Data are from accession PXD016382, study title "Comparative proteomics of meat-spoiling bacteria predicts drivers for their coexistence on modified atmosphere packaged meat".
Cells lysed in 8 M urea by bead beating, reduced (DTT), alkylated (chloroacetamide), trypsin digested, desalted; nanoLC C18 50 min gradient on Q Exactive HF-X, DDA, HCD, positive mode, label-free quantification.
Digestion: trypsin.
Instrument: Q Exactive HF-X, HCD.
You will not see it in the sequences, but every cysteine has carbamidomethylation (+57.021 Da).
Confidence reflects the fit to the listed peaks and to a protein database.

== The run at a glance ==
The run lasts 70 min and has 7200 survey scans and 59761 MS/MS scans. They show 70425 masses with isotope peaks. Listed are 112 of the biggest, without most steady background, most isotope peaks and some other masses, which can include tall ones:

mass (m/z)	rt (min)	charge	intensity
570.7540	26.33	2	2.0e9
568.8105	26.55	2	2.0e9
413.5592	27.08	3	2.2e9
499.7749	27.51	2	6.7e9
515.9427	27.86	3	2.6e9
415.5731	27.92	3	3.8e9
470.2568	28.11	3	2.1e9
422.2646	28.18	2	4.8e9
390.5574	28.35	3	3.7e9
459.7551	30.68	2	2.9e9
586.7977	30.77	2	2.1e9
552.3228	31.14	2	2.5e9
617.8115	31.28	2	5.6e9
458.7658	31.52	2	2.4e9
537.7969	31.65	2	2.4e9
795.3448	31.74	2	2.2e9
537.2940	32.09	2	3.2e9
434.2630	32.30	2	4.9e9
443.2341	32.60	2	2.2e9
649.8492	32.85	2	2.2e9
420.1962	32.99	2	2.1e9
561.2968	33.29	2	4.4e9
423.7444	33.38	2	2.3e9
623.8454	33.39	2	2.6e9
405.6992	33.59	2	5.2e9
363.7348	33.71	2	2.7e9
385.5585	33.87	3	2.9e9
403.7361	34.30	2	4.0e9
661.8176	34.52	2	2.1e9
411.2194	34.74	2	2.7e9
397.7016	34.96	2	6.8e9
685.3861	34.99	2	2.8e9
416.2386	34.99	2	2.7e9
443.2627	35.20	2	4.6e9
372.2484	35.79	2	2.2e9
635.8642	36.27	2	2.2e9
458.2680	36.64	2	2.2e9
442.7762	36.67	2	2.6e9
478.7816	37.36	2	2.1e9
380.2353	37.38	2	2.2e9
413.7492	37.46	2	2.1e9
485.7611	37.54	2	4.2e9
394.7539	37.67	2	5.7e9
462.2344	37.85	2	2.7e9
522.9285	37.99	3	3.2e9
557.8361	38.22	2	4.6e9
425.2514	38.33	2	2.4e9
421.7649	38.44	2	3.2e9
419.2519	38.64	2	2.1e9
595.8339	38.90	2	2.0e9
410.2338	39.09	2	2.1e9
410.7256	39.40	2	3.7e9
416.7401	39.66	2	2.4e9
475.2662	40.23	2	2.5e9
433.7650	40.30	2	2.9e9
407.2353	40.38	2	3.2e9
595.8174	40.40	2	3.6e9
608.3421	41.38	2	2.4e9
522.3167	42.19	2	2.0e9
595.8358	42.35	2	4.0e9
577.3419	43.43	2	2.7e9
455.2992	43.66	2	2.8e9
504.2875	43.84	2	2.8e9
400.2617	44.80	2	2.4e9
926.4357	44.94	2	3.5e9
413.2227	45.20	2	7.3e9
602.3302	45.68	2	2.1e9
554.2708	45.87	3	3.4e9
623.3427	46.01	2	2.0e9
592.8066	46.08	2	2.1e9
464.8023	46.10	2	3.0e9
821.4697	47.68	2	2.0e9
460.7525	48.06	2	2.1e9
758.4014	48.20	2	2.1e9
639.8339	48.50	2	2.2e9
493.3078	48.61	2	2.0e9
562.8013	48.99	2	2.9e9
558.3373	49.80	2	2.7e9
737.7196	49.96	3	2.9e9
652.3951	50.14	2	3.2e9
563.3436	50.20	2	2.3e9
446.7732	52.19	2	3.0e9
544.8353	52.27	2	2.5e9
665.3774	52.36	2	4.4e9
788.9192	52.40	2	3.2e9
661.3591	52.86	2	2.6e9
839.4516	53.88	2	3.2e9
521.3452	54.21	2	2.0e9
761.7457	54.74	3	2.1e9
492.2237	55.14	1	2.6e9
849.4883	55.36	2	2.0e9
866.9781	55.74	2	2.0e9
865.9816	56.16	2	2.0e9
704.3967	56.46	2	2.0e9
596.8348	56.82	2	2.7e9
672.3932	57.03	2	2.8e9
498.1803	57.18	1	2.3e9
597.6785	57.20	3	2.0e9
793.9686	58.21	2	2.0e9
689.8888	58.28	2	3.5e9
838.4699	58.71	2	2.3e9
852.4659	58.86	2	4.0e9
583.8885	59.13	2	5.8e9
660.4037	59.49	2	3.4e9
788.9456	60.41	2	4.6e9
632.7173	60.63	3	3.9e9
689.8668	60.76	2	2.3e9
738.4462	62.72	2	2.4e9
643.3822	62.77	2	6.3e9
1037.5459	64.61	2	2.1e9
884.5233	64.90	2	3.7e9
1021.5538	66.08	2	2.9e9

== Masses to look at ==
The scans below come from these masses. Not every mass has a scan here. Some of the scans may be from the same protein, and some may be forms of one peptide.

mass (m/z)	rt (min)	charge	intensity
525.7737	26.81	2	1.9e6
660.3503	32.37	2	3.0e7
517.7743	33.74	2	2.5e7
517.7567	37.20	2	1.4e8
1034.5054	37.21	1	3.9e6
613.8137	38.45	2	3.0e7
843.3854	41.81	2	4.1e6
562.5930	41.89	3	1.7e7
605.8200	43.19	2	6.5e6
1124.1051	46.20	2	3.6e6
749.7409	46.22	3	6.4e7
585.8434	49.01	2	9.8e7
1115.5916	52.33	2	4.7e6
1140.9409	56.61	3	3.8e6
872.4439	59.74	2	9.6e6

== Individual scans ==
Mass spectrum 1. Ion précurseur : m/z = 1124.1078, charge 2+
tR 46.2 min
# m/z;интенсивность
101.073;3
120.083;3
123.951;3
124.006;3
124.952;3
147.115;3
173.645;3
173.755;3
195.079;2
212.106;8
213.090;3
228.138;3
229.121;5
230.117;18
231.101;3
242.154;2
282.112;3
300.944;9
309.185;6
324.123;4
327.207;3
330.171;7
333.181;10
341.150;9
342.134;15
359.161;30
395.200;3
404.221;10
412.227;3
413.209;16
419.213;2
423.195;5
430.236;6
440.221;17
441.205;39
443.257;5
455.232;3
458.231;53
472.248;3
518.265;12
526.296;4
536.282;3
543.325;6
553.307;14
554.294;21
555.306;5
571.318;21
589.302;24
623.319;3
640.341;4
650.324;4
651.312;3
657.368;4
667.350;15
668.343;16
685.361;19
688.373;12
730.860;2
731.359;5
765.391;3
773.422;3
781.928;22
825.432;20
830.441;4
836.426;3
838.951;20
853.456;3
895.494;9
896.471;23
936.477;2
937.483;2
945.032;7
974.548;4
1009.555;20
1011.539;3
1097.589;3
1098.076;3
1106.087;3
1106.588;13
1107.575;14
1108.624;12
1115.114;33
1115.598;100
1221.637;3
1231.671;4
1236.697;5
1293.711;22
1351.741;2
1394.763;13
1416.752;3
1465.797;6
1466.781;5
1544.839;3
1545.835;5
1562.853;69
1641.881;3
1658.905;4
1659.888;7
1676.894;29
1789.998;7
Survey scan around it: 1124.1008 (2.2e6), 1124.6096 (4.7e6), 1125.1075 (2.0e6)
Assignments: 147.115 [y1] | 333.181 [y3] | 404.221 [y4] | 518.265 [y5] | 589.302 [y6] | 688.373 [y7] | 825.432 [y8] | 896.471 [y9] | 1009.555 [y10] | 1108.624 [y11] | 1236.697 [y12] | 1293.711 [y13] | 1394.763 [y14] | 1465.797 [y15] | 1562.853 [y16] | 781.928 [y16²⁺] | 1676.894 [y17] | 838.951 [y17²⁺] | 895.494 [y18²⁺] | 945.032 [y19²⁺] | 230.117 [b2] | 359.161 [b3] | 458.231 [b4] | 571.318 [b5] | 685.361 [b6] | 853.456 [b8] | 1351.741 [b13] | 1658.905 [b16] | 1544.839 [y16-H2O] | 1545.835 [y16-NH3] | 773.422 [y16-NH3²⁺] | 830.441 [y17-NH3²⁺] | 212.106 [b2-H2O] | 213.090 [b2-NH3] | 341.150 [b3-H2O] | 342.134 [b3-NH3] | 440.221 [b4-H2O] | 441.205 [b4-NH3] | 553.307 [b5-H2O] | 554.294 [b5-NH3] | 667.350 [b6-H2O] | 765.391 [b7-NH3] | 836.426 [b8-NH3] | 937.483 [b9-NH3] | 1221.637 [b12-NH3] | 1641.881 [b16-NH3] | 101.073 [a1] | 430.236 [a4] | 543.325 [a5] | 657.368 [a6] | 1115.598 [precursor-NH3²⁺] | 228.138 [int IN] | 229.121 [int EV] | 231.101 [int TE] | 327.207 [int VIN] | 330.171 [int TEV] | 443.257 [int TEVI] | 455.232 [int PATGQ]
Best match: QTEVINPATGQVIAHVANAGEK, almost certain, 99%
From: Glutarate-semialdehyde dehydrogenase DavD (Ortholog succinate-semialdehyde dehydrogenase, gene gabD) (davD, A0A2X0R7P5)

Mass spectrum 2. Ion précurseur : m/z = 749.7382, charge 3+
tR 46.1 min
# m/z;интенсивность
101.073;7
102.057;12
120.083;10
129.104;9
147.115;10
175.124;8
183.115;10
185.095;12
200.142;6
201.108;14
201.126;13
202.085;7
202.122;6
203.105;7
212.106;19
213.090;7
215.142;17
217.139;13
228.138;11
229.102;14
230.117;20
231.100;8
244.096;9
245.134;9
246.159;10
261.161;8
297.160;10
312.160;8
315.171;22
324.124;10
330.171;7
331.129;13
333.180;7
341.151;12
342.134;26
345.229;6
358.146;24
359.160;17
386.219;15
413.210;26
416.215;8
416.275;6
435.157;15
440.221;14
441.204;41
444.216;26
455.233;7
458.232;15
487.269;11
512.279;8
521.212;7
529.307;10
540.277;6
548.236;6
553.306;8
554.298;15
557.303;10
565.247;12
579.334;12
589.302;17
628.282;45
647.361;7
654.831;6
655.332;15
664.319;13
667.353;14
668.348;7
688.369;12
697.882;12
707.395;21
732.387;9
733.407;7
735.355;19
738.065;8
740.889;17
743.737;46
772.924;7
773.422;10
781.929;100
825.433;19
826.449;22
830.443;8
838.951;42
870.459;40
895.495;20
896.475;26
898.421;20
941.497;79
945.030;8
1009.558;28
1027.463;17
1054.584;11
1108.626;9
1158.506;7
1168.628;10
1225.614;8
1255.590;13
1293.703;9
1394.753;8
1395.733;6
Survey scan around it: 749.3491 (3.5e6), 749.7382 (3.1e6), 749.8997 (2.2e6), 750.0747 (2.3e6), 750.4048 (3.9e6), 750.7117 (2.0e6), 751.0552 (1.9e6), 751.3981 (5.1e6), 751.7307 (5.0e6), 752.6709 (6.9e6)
Same neutral mass as scan 1, in a different charge state and at about the same time. Recurring here: that scan's y10, y11, y13, y14, y16²⁺, y17²⁺, y18²⁺ and y19²⁺.
Assignments: 147.115 [y1] | 333.180 [y3] | 589.302 [y6] | 688.369 [y7] | 825.433 [y8] | 896.475 [y9] | 1009.558 [y10] | 1108.626 [y11] | 1293.703 [y13] | 647.361 [y13²⁺] | 1394.753 [y14] | 697.882 [y14²⁺] | 733.407 [y15²⁺] | 781.929 [y16²⁺] | 838.951 [y17²⁺] | 895.495 [y18²⁺] | 945.030 [y19²⁺] | 230.117 [b2] | 359.160 [b3] | 458.232 [b4] | 129.104 [y1-H2O] | 315.171 [y3-H2O] | 772.924 [y16-H2O²⁺] | 773.422 [y16-NH3²⁺] | 830.443 [y17-NH3²⁺] | 212.106 [b2-H2O] | 213.090 [b2-NH3] | 341.151 [b3-H2O] | 342.134 [b3-NH3] | 440.221 [b4-H2O] | 441.204 [b4-NH3] | 553.306 [b5-H2O] | 554.298 [b5-NH3] | 667.353 [b6-H2O] | 101.073 [a1] | 202.122 [a2] | 743.737 [precursor-H2O³⁺] | 200.142 [int IN-CO] | 203.105 [int TE-CO] | 228.138 [int IN] | 231.100 [int TE] | 455.233 [int PATGQ] | 102.057 [imm. E]
Best match: QTEVINPATGQVIAHVANAGEK, almost certain, 99%
From: Glutarate-semialdehyde dehydrogenase DavD (Ortholog succinate-semialdehyde dehydrogenase, gene gabD) (davD, A0A2X0R7P5)
Further peaks fit a co-eluting peptide: ISENIAYQYAVAR/2 at m/z 749.40, with 201.126 [b2] | 246.159 [y2] | 330.171 [b3] | 345.229 [y3] | 444.216 [b4] | 557.303 [b5] | 579.334 [y5] | 707.395 [y6] | 870.459 [y7] | 941.497 [y8] | 1054.584 [y9] | 1168.628 [y10]

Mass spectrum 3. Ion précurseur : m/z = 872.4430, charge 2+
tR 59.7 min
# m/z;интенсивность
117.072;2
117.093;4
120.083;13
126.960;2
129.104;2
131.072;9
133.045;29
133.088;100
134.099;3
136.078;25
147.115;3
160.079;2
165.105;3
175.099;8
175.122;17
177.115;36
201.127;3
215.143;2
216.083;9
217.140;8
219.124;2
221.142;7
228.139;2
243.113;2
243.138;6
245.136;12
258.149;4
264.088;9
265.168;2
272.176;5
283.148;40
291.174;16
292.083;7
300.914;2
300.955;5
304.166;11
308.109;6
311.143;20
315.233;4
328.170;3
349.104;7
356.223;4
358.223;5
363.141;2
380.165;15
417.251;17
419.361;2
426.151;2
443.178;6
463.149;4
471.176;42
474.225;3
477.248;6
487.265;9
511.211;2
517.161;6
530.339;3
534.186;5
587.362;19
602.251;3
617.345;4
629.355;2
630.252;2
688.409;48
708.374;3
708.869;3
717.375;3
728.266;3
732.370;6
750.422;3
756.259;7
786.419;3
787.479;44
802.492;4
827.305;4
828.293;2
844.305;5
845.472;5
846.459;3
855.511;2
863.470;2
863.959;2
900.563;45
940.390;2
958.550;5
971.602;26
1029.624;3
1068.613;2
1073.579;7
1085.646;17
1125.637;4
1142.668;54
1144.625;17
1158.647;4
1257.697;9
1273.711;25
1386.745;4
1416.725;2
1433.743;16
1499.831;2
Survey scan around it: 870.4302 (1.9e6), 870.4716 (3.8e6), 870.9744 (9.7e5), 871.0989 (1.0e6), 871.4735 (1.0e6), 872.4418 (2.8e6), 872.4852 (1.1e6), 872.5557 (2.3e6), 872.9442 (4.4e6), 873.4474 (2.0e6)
Assignments: 175.122 [y1] | 304.166 [y2] | 417.251 [y3] | 530.339 [y4] | 587.362 [y5] | 688.409 [y6] | 787.479 [y7] | 900.563 [y8] | 971.602 [y9] | 1085.646 [y10] | 1142.668 [y11] | 1273.711 [y12] | 1433.743 [y13] | 717.375 [y13²⁺] | 311.143 [b2] | 471.176 [b3] | 1068.613 [y10-NH3] | 1125.637 [y11-NH3] | 1416.725 [y13-NH3] | 708.374 [y13-H2O²⁺] | 708.869 [y13-NH3²⁺] | 756.259 [b6-NH3] | 940.390 [b8-NH3] | 283.148 [a2] | 443.178 [a3] | 201.127 [int VT] | 215.143 [int IE-CO] | 243.113 [int GNA] | 243.138 [int IE] | 258.149 [int VTG] | 264.088 [int CM-CO] | 292.083 [int CM] | 308.109 [int FC] | 349.104 [int CMG] | 356.223 [int IIE] | 463.149 [int CMGN] | 120.083 [imm. F] | 133.045 [imm. C(cam)] | 136.078 [imm. Y]
Best match: YFCMGNALVTGIIER, almost certain, 99%
From: Cytosine-specific methyltransferase (sau3AIM, A0A2X0R2F6)
Further peaks fit a co-eluting peptide: MLLEIADLIDANKER/2 at m/z 872.48, with 245.136 [b2] | 358.223 [b3] | 487.265 [b4] | 617.345 [y5] | 732.370 [y6] | 786.419 [b7] | 958.550 [y8] | 1073.579 [y9] | 1257.697 [y11] | 1386.745 [y12] | 1499.831 [y13]

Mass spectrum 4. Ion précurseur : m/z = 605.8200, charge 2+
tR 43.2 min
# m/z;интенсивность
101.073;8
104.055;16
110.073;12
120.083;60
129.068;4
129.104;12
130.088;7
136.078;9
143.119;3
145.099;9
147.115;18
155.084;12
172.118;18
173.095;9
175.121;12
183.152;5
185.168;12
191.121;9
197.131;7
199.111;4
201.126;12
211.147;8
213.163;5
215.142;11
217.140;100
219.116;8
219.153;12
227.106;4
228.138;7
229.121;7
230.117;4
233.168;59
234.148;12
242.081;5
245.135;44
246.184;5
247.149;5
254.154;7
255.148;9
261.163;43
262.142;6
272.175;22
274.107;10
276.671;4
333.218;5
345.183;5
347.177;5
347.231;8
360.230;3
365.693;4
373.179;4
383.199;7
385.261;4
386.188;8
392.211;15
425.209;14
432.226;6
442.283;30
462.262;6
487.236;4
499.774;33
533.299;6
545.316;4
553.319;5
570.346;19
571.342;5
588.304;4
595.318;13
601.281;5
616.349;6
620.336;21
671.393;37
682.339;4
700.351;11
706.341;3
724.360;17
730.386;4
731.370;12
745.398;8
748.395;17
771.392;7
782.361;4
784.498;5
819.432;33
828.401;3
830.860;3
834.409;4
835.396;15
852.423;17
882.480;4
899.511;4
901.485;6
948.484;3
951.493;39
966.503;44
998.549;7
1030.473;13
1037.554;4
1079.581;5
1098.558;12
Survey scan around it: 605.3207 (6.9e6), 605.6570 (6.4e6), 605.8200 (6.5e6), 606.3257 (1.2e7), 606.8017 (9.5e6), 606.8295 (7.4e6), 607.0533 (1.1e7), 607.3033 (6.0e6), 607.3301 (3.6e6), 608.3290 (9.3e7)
Assignments: 147.115 [y1] | 246.184 [y2] | 347.231 [y3] | 462.262 [y4] | 533.299 [y5] | 620.336 [y6] | 748.395 [y7] | 819.432 [y8] | 966.503 [y9] | 1079.581 [y10] | 245.135 [b2] | 129.104 [y1-H2O] | 130.088 [y1-NH3] | 730.386 [y7-H2O] | 731.370 [y7-NH3] | 365.693 [y7-H2O²⁺] | 948.484 [y9-H2O] | 217.140 [a2] | 274.107 [int SAD] | 347.177 [int FAQ] | 101.073 [imm. Q] | 104.055 [imm. M] | 120.083 [imm. F]
Best match: MLFAQSADTVK, almost certain, 99%
From: Glutarate-semialdehyde dehydrogenase DavD (Ortholog succinate-semialdehyde dehydrogenase, gene gabD) (davD, A0A2X0R7P5)
Further peaks fit a co-eluting peptide: TFHTGGVAGSDITQGLPR/3 at m/z 605.32, with 175.121 [y1] | 272.175 [y2] | 385.261 [y3] | 386.188 [b3] | 442.283 [y4] | 487.236 [b4] | 570.346 [y5] | 601.281 [b6] | 671.393 [y6] | 700.351 [b7] | 771.392 [b8] | 899.511 [y8] | 1030.473 [b11]

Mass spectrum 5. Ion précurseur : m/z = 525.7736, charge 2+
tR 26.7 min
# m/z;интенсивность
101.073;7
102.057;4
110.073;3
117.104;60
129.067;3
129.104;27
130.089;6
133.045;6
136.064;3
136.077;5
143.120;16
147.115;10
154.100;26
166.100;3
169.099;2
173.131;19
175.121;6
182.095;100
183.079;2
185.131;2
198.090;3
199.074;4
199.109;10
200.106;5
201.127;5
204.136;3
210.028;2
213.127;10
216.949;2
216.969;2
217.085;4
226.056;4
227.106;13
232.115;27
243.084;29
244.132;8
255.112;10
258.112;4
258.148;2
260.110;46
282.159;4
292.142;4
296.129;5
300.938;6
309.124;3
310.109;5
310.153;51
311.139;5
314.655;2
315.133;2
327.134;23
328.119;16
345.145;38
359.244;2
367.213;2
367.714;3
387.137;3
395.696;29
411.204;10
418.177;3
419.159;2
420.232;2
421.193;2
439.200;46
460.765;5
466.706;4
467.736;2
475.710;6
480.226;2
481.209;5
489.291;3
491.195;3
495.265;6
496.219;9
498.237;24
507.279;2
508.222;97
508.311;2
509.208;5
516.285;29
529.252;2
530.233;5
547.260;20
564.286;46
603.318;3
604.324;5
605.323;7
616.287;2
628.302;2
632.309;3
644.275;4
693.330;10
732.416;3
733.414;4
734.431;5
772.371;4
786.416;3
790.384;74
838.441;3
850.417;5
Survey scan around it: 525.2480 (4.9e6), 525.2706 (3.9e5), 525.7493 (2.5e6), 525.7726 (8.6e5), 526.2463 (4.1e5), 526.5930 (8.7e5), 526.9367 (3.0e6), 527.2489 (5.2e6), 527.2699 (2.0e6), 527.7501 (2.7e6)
Assignments: 147.115 [y1] | 204.136 [y2] | 850.417 [y9] | 201.127 [b2] | 130.089 [y1-NH3] | 632.309 [y6-NH3] | 786.416 [y9-CH4SO] | 173.131 [a2]
Best match: SLSGGM(ox)GIQGK, highly likely, 85%
From: Cytosine-specific methyltransferase (sau3AIM, A0A2X0R2F6)

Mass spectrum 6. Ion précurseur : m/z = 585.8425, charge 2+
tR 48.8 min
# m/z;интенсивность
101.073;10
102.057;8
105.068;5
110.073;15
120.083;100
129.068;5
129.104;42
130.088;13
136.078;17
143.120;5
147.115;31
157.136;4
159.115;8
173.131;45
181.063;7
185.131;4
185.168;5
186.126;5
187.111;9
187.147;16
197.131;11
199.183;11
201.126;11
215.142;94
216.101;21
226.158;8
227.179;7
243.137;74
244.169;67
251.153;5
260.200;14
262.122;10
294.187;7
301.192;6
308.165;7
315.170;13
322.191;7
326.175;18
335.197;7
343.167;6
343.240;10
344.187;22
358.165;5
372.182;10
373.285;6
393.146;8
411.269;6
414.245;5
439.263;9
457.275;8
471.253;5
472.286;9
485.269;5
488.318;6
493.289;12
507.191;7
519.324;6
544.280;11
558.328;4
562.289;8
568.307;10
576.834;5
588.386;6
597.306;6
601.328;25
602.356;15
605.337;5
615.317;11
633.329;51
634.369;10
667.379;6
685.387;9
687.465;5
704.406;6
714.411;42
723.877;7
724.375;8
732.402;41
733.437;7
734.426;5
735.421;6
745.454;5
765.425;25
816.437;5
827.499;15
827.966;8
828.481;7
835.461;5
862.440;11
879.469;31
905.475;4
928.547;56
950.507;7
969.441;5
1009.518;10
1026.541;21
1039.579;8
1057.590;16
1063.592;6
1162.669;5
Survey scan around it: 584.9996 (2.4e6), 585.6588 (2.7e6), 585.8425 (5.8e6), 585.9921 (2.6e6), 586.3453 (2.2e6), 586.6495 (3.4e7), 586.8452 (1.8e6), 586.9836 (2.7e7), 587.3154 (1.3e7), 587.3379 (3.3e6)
Assignments: 147.115 [y1] | 244.169 [y2] | 343.240 [y3] | 472.286 [y4] | 601.328 [y5] | 714.411 [y6] | 827.499 [y7] | 928.547 [y8] | 1057.590 [y9] | 243.137 [b2] | 344.187 [b3] | 457.275 [b4] | 129.104 [y1-H2O] | 130.088 [y1-NH3] | 226.158 [y2-H2O] | 1039.579 [y9-H2O] | 326.175 [b3-H2O] | 439.263 [b4-H2O] | 215.142 [a2] | 576.834 [precursor-H2O²⁺] | 358.165 [int EEV] | 372.182 [int IEE] | 471.253 [int IEEV] | 485.269 [int LIEE] | 102.057 [imm. E]
Best match: IETLIEEVPK, almost certain, 99%
From: Glutarate-semialdehyde dehydrogenase DavD (Ortholog succinate-semialdehyde dehydrogenase, gene gabD) (davD, A0A2X0R7P5)
Further peaks fit a co-eluting peptide: KATSSSAVFNYNDILK/3 at m/z 586.65, with 260.200 [y2] | 301.192 [b3] | 373.285 [y3] | 488.318 [y4] | 562.289 [b6] | 602.356 [y5] | 633.329 [b7] | 732.402 [b8] | 765.425 [y6] | 879.469 [b9] | 1026.541 [y8]

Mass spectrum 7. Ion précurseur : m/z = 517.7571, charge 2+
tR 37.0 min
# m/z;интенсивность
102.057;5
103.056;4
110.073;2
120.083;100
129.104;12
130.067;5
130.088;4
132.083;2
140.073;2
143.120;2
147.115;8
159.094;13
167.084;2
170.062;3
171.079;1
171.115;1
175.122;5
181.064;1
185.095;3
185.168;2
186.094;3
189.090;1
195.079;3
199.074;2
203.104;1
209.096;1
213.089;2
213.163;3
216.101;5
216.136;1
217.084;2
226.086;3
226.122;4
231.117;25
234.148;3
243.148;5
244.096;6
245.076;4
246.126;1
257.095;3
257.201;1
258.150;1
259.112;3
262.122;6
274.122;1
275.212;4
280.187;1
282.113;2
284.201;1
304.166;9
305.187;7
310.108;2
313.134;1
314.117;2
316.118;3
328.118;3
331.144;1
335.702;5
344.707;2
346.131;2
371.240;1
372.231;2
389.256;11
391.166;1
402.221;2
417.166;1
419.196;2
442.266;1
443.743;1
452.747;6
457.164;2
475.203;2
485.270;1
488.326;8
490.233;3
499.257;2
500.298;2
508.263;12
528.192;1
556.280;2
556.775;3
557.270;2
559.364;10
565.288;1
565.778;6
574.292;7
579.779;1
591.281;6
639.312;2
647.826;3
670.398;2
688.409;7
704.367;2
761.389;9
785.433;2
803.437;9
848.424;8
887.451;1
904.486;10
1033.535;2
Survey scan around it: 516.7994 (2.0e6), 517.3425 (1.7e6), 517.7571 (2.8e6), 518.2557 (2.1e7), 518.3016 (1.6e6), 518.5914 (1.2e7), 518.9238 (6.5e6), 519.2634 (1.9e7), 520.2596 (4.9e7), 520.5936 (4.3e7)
Assignments: 175.122 [y1] | 304.166 [y2] | 419.196 [y3] | 490.233 [y4] | 591.281 [y5] | 704.367 [y6] | 761.389 [y7] | 848.424 [y8] | 274.122 [b2] | 331.144 [b3] | 313.134 [b3-H2O] | 246.126 [a2] | 102.057 [imm. E] | 159.094 [imm. W]
Best match: WSGLTADER, highly likely, 90%
From: Glutarate-semialdehyde dehydrogenase DavD (Ortholog succinate-semialdehyde dehydrogenase, gene gabD) (davD, A0A2X0R7P5)

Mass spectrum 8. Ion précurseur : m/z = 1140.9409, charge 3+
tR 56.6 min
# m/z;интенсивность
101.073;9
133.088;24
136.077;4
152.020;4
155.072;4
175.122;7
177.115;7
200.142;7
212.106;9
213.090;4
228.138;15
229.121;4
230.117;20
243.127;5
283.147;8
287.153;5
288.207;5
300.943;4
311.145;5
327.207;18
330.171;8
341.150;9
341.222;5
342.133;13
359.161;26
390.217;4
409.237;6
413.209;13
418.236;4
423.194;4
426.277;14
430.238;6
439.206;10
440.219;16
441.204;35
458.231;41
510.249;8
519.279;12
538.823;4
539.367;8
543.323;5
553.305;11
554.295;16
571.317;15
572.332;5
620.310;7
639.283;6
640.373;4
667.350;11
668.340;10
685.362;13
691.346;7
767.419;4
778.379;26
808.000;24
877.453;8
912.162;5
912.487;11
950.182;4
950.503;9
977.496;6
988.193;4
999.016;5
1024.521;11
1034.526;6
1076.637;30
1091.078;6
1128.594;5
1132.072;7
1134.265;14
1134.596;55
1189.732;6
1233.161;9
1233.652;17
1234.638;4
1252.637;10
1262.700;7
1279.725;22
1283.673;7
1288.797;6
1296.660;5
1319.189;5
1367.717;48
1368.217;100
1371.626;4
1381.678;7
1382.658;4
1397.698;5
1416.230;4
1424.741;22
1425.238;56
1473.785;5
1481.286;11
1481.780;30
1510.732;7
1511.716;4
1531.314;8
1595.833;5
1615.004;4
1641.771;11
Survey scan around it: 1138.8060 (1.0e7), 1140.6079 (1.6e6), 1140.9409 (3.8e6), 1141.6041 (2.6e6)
Assignments: 418.236 [y4] | 519.279 [y5] | 999.016 [y19²⁺] | 1034.526 [y20²⁺] | 1091.078 [y21²⁺] | 1233.161 [y24²⁺] | 1283.673 [y25²⁺] | 1319.189 [y26²⁺] | 1367.717 [y27²⁺] | 1424.741 [y28²⁺] | 1481.286 [y29²⁺] | 230.117 [b2] | 359.161 [b3] | 458.231 [b4] | 571.317 [b5] | 685.362 [b6] | 330.171 [y3-NH3] | 1416.230 [y28-NH3²⁺] | 212.106 [b2-H2O] | 213.090 [b2-NH3] | 341.150 [b3-H2O] | 342.133 [b3-NH3] | 440.219 [b4-H2O] | 441.204 [b4-NH3] | 553.305 [b5-H2O] | 554.295 [b5-NH3] | 667.350 [b6-H2O] | 668.340 [b6-NH3] | 101.073 [a1] | 430.238 [a4] | 543.323 [a5] | 1134.265 [precursor-H2O³⁺] | 1134.596 [precursor-NH3³⁺] | 327.207 [int VIN] | 341.222 [int QVI] | 1233.652 [y24²⁺ iso1] | 1368.217 [y27²⁺ iso1] | 1425.238 [y28²⁺ iso1] | 1481.780 [y29²⁺ iso1]
Best match: QTEVINPATGQVIAHVANAGEKETEQAITAAEK via the M+2 peak, highly likely, 85%
From: Glutarate-semialdehyde dehydrogenase DavD (Ortholog succinate-semialdehyde dehydrogenase, gene gabD) (davD, A0A2X0R7P5)

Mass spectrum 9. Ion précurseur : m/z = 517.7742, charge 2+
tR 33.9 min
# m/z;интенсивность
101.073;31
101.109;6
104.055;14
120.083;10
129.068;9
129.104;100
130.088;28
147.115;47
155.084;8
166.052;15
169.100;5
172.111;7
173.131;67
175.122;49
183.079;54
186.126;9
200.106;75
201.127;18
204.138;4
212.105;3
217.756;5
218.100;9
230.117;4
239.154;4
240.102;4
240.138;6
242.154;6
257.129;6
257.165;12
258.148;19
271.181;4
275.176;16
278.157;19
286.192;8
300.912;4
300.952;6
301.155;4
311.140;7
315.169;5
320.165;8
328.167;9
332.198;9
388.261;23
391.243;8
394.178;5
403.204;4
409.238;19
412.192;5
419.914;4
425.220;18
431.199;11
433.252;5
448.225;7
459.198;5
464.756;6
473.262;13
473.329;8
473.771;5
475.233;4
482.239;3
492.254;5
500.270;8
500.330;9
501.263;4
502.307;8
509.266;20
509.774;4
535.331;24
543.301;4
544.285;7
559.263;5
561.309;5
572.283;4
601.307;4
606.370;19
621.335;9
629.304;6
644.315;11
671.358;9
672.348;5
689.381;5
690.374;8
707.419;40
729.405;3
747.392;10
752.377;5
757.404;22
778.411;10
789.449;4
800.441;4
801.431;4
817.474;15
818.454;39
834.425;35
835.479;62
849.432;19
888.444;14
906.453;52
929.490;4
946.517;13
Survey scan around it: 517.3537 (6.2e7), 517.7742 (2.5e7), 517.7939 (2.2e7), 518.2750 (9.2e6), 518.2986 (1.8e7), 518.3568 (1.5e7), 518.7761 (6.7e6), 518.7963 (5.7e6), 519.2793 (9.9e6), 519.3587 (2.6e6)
Compared with scan 5, this peptide measures about 16.00 Da lighter. Shared peaks include scan 5's b2, y1 and y2. Shifted by that mass: scan 5's y9 to 834.425.
Assignments: 147.115 [y1] | 204.138 [y2] | 332.198 [y3] | 502.307 [y5] | 690.374 [y7] | 747.392 [y8] | 834.425 [y9] | 201.127 [b2] | 888.444 [b10] | 129.104 [y1-H2O] | 130.088 [y1-NH3] | 315.169 [y3-NH3] | 173.131 [a2] | 509.266 [precursor-NH3²⁺] | 101.073 [imm. Q] | 101.109 [imm. K] | 104.055 [imm. M]
Best match: SLSGGMGIQGK, almost certain, 99%
From: Cytosine-specific methyltransferase (sau3AIM, A0A2X0R2F6)
Further peaks fit a co-eluting peptide: KGPMTEIMK/2 at m/z 517.78, with 186.126 [b2] | 278.157 [y2] | 391.243 [y3] | 621.335 [y5] | 644.315 [b6] | 752.377 [y6] | 757.404 [b7] | 849.432 [y7] | 906.453 [y8]

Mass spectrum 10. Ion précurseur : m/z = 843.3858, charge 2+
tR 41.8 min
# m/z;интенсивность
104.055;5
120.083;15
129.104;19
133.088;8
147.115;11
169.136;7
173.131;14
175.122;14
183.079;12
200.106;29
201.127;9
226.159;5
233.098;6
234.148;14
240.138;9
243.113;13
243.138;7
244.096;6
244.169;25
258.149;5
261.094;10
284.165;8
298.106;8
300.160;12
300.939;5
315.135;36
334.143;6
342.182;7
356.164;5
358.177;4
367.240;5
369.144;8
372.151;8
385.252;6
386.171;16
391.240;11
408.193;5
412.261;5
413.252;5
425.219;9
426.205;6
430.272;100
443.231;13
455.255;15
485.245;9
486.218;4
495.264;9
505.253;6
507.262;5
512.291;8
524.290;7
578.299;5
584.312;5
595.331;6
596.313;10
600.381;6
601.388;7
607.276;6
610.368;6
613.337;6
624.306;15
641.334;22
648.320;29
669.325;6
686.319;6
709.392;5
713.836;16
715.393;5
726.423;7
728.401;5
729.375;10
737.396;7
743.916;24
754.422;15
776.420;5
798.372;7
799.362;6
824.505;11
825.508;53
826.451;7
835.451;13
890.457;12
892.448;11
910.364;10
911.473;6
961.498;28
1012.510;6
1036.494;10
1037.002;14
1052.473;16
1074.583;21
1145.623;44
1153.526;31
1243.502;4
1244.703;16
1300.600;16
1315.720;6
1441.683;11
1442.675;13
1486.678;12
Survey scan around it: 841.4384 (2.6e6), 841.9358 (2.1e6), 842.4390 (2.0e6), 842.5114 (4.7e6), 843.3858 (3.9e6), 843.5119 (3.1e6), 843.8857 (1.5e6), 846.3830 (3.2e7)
Assignments: 147.115 [y1] | 244.169 [y2] | 391.240 [y3] | 729.375 [y6] | 892.448 [y7] | 1052.473 [y8] | 1153.526 [y9] | 1300.600 [y10] | 686.319 [y11²⁺] | 1486.678 [y12] | 200.106 [b2] | 315.135 [b3] | 386.171 [b4] | 129.104 [y1-H2O] | 226.159 [y2-H2O] | 183.079 [b2-NH3] | 298.106 [b3-NH3] | 369.144 [b4-NH3] | 358.177 [a4] | 334.143 [int DAF] | 486.218 [int SNHF] | 120.083 [imm. F]
Best match: AQDAFTCYSNHFPK, almost certain, 99%
From: Cytosine-specific methyltransferase (sau3AIM, A0A2X0R2F6)

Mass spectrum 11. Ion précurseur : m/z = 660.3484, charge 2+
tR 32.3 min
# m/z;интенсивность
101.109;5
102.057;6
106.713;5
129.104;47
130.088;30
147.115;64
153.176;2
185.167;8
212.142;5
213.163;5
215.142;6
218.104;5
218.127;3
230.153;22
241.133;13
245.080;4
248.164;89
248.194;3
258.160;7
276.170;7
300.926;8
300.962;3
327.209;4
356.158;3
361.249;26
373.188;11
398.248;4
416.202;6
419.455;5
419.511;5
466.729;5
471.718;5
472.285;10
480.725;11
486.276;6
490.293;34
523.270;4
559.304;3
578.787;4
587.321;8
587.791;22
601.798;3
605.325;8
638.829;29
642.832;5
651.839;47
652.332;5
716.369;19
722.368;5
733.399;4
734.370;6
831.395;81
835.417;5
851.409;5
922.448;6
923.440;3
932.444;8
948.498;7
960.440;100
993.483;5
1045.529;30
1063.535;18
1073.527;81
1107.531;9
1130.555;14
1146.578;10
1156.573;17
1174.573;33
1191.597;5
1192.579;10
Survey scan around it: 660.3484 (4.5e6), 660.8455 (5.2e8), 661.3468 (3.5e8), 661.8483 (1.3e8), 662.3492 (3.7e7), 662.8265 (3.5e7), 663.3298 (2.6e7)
Assignments: 559.304 [y5] | 722.368 [y6] | 851.409 [y7] | 922.448 [y8] | 993.483 [y9] | 1107.531 [y10] | 213.163 [b2] | 327.209 [b3] | 398.248 [b4] | 601.798 [y11-H2O²⁺] | 185.167 [a2] | 651.839 [precursor-NH3²⁺] | 102.057 [imm. E]
Best match: VINAAEYGQAQR, highly likely, 90%
From: Cytosine-specific methyltransferase (sau3AIM, A0A2X0R2F6)
Further peaks fit a co-eluting peptide: TRDLTEDELTK/2 at m/z 660.85, with 147.115 [y1] | 248.164 [y2] | 258.160 [b2] | 361.249 [y3] | 373.188 [b3] | 486.276 [b4] | 490.293 [y4] | 587.321 [b5] | 605.325 [y5] | 716.369 [b6] | 734.370 [y6] | 831.395 [b7] | 835.417 [y7] | 948.498 [y8] | 960.440 [b8] | 1063.535 [y9] | 1073.527 [b9] | 1174.573 [b10]

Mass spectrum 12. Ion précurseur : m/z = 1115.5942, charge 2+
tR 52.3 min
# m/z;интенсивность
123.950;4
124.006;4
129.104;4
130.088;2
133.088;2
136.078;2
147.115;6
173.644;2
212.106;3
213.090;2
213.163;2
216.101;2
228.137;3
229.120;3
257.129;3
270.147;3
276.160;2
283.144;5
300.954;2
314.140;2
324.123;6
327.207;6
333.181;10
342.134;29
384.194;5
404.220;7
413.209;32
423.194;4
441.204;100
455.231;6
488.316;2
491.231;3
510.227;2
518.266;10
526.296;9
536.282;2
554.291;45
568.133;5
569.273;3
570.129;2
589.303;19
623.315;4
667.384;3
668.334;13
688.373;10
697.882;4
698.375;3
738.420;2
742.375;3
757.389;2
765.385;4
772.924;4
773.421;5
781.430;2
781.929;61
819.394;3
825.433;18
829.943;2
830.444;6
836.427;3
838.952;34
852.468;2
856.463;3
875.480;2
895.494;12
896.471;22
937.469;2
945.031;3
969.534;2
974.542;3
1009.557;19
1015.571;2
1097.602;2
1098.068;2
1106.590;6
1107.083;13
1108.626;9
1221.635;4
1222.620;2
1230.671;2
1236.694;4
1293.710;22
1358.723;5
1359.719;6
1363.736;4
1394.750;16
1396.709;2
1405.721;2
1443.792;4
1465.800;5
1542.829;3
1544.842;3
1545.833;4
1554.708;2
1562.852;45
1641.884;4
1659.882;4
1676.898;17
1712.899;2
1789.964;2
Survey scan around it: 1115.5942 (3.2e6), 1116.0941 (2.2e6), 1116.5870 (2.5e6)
Against scan 2, this peptide measures about 17.02 Da lighter. The peaks in common include that scan's y11, y13, y14, y14²⁺, y16²⁺, y17²⁺, y18²⁺ and y19²⁺. Moved by the same mass: that scan's b3 to 342.134, b4 to 441.204.
Assignments: 147.115 [y1] | 276.160 [y2] | 333.181 [y3] | 404.220 [y4] | 518.266 [y5] | 589.303 [y6] | 688.373 [y7] | 825.433 [y8] | 896.471 [y9] | 1009.557 [y10] | 1108.626 [y11] | 1236.694 [y12] | 1293.710 [y13] | 1394.750 [y14] | 697.882 [y14²⁺] | 1465.800 [y15] | 1562.852 [y16] | 781.929 [y16²⁺] | 1676.898 [y17] | 838.952 [y17²⁺] | 895.494 [y18²⁺] | 945.031 [y19²⁺] | 213.090 [b2] | 342.134 [b3] | 441.204 [b4] | 554.291 [b5] | 668.334 [b6] | 765.385 [b7] | 836.427 [b8] | 937.469 [b9] | 1221.635 [b12] | 1641.884 [b16] | 129.104 [y1-H2O] | 130.088 [y1-NH3] | 1544.842 [y16-H2O] | 1545.833 [y16-NH3] | 772.924 [y16-H2O²⁺] | 773.421 [y16-NH3²⁺] | 1659.882 [y17-NH3] | 829.943 [y17-H2O²⁺] | 830.444 [y17-NH3²⁺] | 324.123 [b3-H2O] | 423.194 [b4-H2O] | 536.282 [b5-H2O] | 819.394 [b8-NH3] | 314.140 [a3] | 413.209 [a4] | 526.296 [a5] | 1106.590 [precursor-H2O²⁺] | 1107.083 [precursor-NH3²⁺] | 212.106 [int NP] | 213.163 [int VI] | 228.137 [int IN] | 229.120 [int EV] | 257.129 [int ANA] | 270.147 [int PAT] | 283.144 [int NPA] | 327.207 [int VIN] | 384.194 [int NPAT] | 455.231 [int PATGQ]
Best match: (pyro)-QTEVINPATGQVIAHVANAGEK, almost certain, 99%
From: Glutarate-semialdehyde dehydrogenase DavD (Ortholog succinate-semialdehyde dehydrogenase, gene gabD) (davD, A0A2X0R7P5)

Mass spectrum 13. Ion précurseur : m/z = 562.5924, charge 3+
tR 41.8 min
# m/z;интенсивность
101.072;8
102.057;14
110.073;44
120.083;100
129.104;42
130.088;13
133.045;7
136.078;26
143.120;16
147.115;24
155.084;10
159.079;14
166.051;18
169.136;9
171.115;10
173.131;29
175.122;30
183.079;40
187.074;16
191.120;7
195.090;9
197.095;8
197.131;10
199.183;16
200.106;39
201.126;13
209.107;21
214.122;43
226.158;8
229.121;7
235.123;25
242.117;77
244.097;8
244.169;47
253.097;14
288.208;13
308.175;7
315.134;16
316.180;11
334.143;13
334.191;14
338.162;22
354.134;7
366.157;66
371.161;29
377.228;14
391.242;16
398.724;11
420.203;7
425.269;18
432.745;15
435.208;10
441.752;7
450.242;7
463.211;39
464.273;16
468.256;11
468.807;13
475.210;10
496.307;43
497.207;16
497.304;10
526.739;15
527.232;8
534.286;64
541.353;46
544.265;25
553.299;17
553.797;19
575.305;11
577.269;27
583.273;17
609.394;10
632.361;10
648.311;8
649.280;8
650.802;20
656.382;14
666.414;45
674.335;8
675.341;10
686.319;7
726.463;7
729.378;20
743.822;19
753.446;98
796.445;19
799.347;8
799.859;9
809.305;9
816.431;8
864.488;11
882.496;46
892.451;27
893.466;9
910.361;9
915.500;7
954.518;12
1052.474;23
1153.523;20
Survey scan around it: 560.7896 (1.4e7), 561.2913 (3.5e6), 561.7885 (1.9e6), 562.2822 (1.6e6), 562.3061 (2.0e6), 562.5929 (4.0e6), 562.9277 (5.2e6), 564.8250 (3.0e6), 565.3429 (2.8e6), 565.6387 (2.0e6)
Same neutral mass as scan 10, at another charge and at about the same time. Shared peaks include that scan's y1, y2, y3, y6, y7, y8, y9 and y11²⁺.
Assignments: 147.115 [y1] | 244.169 [y2] | 391.242 [y3] | 729.378 [y6] | 892.451 [y7] | 1052.474 [y8] | 526.739 [y8²⁺] | 1153.523 [y9] | 577.269 [y9²⁺] | 650.802 [y10²⁺] | 686.319 [y11²⁺] | 200.106 [b2] | 315.134 [b3] | 129.104 [y1-H2O] | 130.088 [y1-NH3] | 226.158 [y2-H2O] | 799.347 [y13-NH3²⁺] | 183.079 [b2-NH3] | 334.143 [int DAF] | 101.072 [imm. Q] | 110.073 [imm. H] | 120.083 [imm. F] | 133.045 [imm. C(cam)] | 136.078 [imm. Y]
Best match: AQDAFTCYSNHFPK, almost certain, 99%
From: Cytosine-specific methyltransferase (sau3AIM, A0A2X0R2F6)

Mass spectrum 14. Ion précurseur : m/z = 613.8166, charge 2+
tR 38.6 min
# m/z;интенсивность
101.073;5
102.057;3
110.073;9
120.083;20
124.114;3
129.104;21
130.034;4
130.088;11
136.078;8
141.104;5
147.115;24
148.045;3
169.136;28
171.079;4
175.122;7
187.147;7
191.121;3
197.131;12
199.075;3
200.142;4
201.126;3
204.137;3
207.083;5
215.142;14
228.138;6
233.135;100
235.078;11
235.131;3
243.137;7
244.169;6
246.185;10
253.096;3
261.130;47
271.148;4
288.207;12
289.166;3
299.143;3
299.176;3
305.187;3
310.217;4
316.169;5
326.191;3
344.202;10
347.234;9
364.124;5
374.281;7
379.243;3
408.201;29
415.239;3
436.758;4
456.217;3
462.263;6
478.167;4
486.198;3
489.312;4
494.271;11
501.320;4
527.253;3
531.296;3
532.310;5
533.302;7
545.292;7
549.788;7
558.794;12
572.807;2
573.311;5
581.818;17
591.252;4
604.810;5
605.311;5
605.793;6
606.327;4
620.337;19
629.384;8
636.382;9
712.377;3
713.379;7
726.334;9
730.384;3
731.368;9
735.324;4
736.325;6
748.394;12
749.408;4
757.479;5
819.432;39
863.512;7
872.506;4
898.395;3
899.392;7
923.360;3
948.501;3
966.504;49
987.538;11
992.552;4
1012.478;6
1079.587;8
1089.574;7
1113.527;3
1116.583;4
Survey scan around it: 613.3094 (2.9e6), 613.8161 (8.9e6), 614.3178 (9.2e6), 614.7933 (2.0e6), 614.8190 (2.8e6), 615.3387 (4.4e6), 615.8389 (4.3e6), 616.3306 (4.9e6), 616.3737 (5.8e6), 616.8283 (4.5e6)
Compared with scan 4, this peptide measures about 15.99 Da heavier. Shared peaks include scan 4's y3, y4, y5, y6, y7, y8, y9 and y10. Shifted by that mass: that scan's b2 to 261.130.
Assignments: 147.115 [y1] | 246.185 [y2] | 347.234 [y3] | 462.263 [y4] | 533.302 [y5] | 620.337 [y6] | 748.394 [y7] | 819.432 [y8] | 966.504 [y9] | 1079.587 [y10] | 261.130 [b2] | 408.201 [b3] | 129.104 [y1-H2O] | 130.088 [y1-NH3] | 730.384 [y7-H2O] | 731.368 [y7-NH3] | 948.501 [y9-H2O] | 531.296 [y10-H2O²⁺] | 197.131 [b2-CH4SO] | 344.202 [b3-CH4SO] | 415.239 [b4-CH4SO] | 233.135 [a2] | 581.818 [precursor-CH4SO²⁺] | 604.810 [precursor-H2O²⁺] | 201.126 [int TV] | 101.073 [imm. Q] | 120.083 [imm. F] | 605.311 [precursor-H2O²⁺ iso1]
Best match: M(ox)LFAQSADTVK, almost certain, 99%
From: Glutarate-semialdehyde dehydrogenase DavD (Ortholog succinate-semialdehyde dehydrogenase, gene gabD) (davD, A0A2X0R7P5)

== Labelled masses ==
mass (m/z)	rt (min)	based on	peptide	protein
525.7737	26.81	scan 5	SLSGGM(ox)GIQGK	sau3AIM
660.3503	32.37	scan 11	VINAAEYGQAQR	sau3AIM
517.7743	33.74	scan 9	SLSGGMGIQGK	sau3AIM
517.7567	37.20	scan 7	WSGLTADER	davD
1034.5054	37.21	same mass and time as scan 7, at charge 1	WSGLTADER	davD
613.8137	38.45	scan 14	M(ox)LFAQSADTVK	davD
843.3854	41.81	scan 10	AQDAFTCYSNHFPK	sau3AIM
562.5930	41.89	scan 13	AQDAFTCYSNHFPK	sau3AIM
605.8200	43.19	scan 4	MLFAQSADTVK	davD
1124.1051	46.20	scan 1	QTEVINPATGQVIAHVANAGEK	davD
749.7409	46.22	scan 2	QTEVINPATGQVIAHVANAGEK	davD
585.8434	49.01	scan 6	IETLIEEVPK	davD
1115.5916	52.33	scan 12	(pyro)-QTEVINPATGQVIAHVANAGEK	davD
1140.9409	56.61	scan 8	QTEVINPATGQVIAHVANAGEKETEQAITAAEK via the M+2 peak	davD
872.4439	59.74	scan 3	YFCMGNALVTGIIER	sau3AIM

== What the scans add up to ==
- Scans 1, 2, 4, 6, 7, 8, 12 and 14: 5 peptides of Glutarate-semialdehyde dehydrogenase DavD (Ortholog succinate-semialdehyde dehydrogenase, gene gabD) (davD, A0A2X0R7P5). These scans cover residues 6-15, 31-63, 68-76 and 243-253 of its 491 residues.
- Scans 3, 5, 9, 10, 11 and 13: 4 peptides of Cytosine-specific methyltransferase (sau3AIM, A0A2X0R2F6). These scans cover residues 44-57, 95-105, 163-174 and 380-394 of its 404 residues.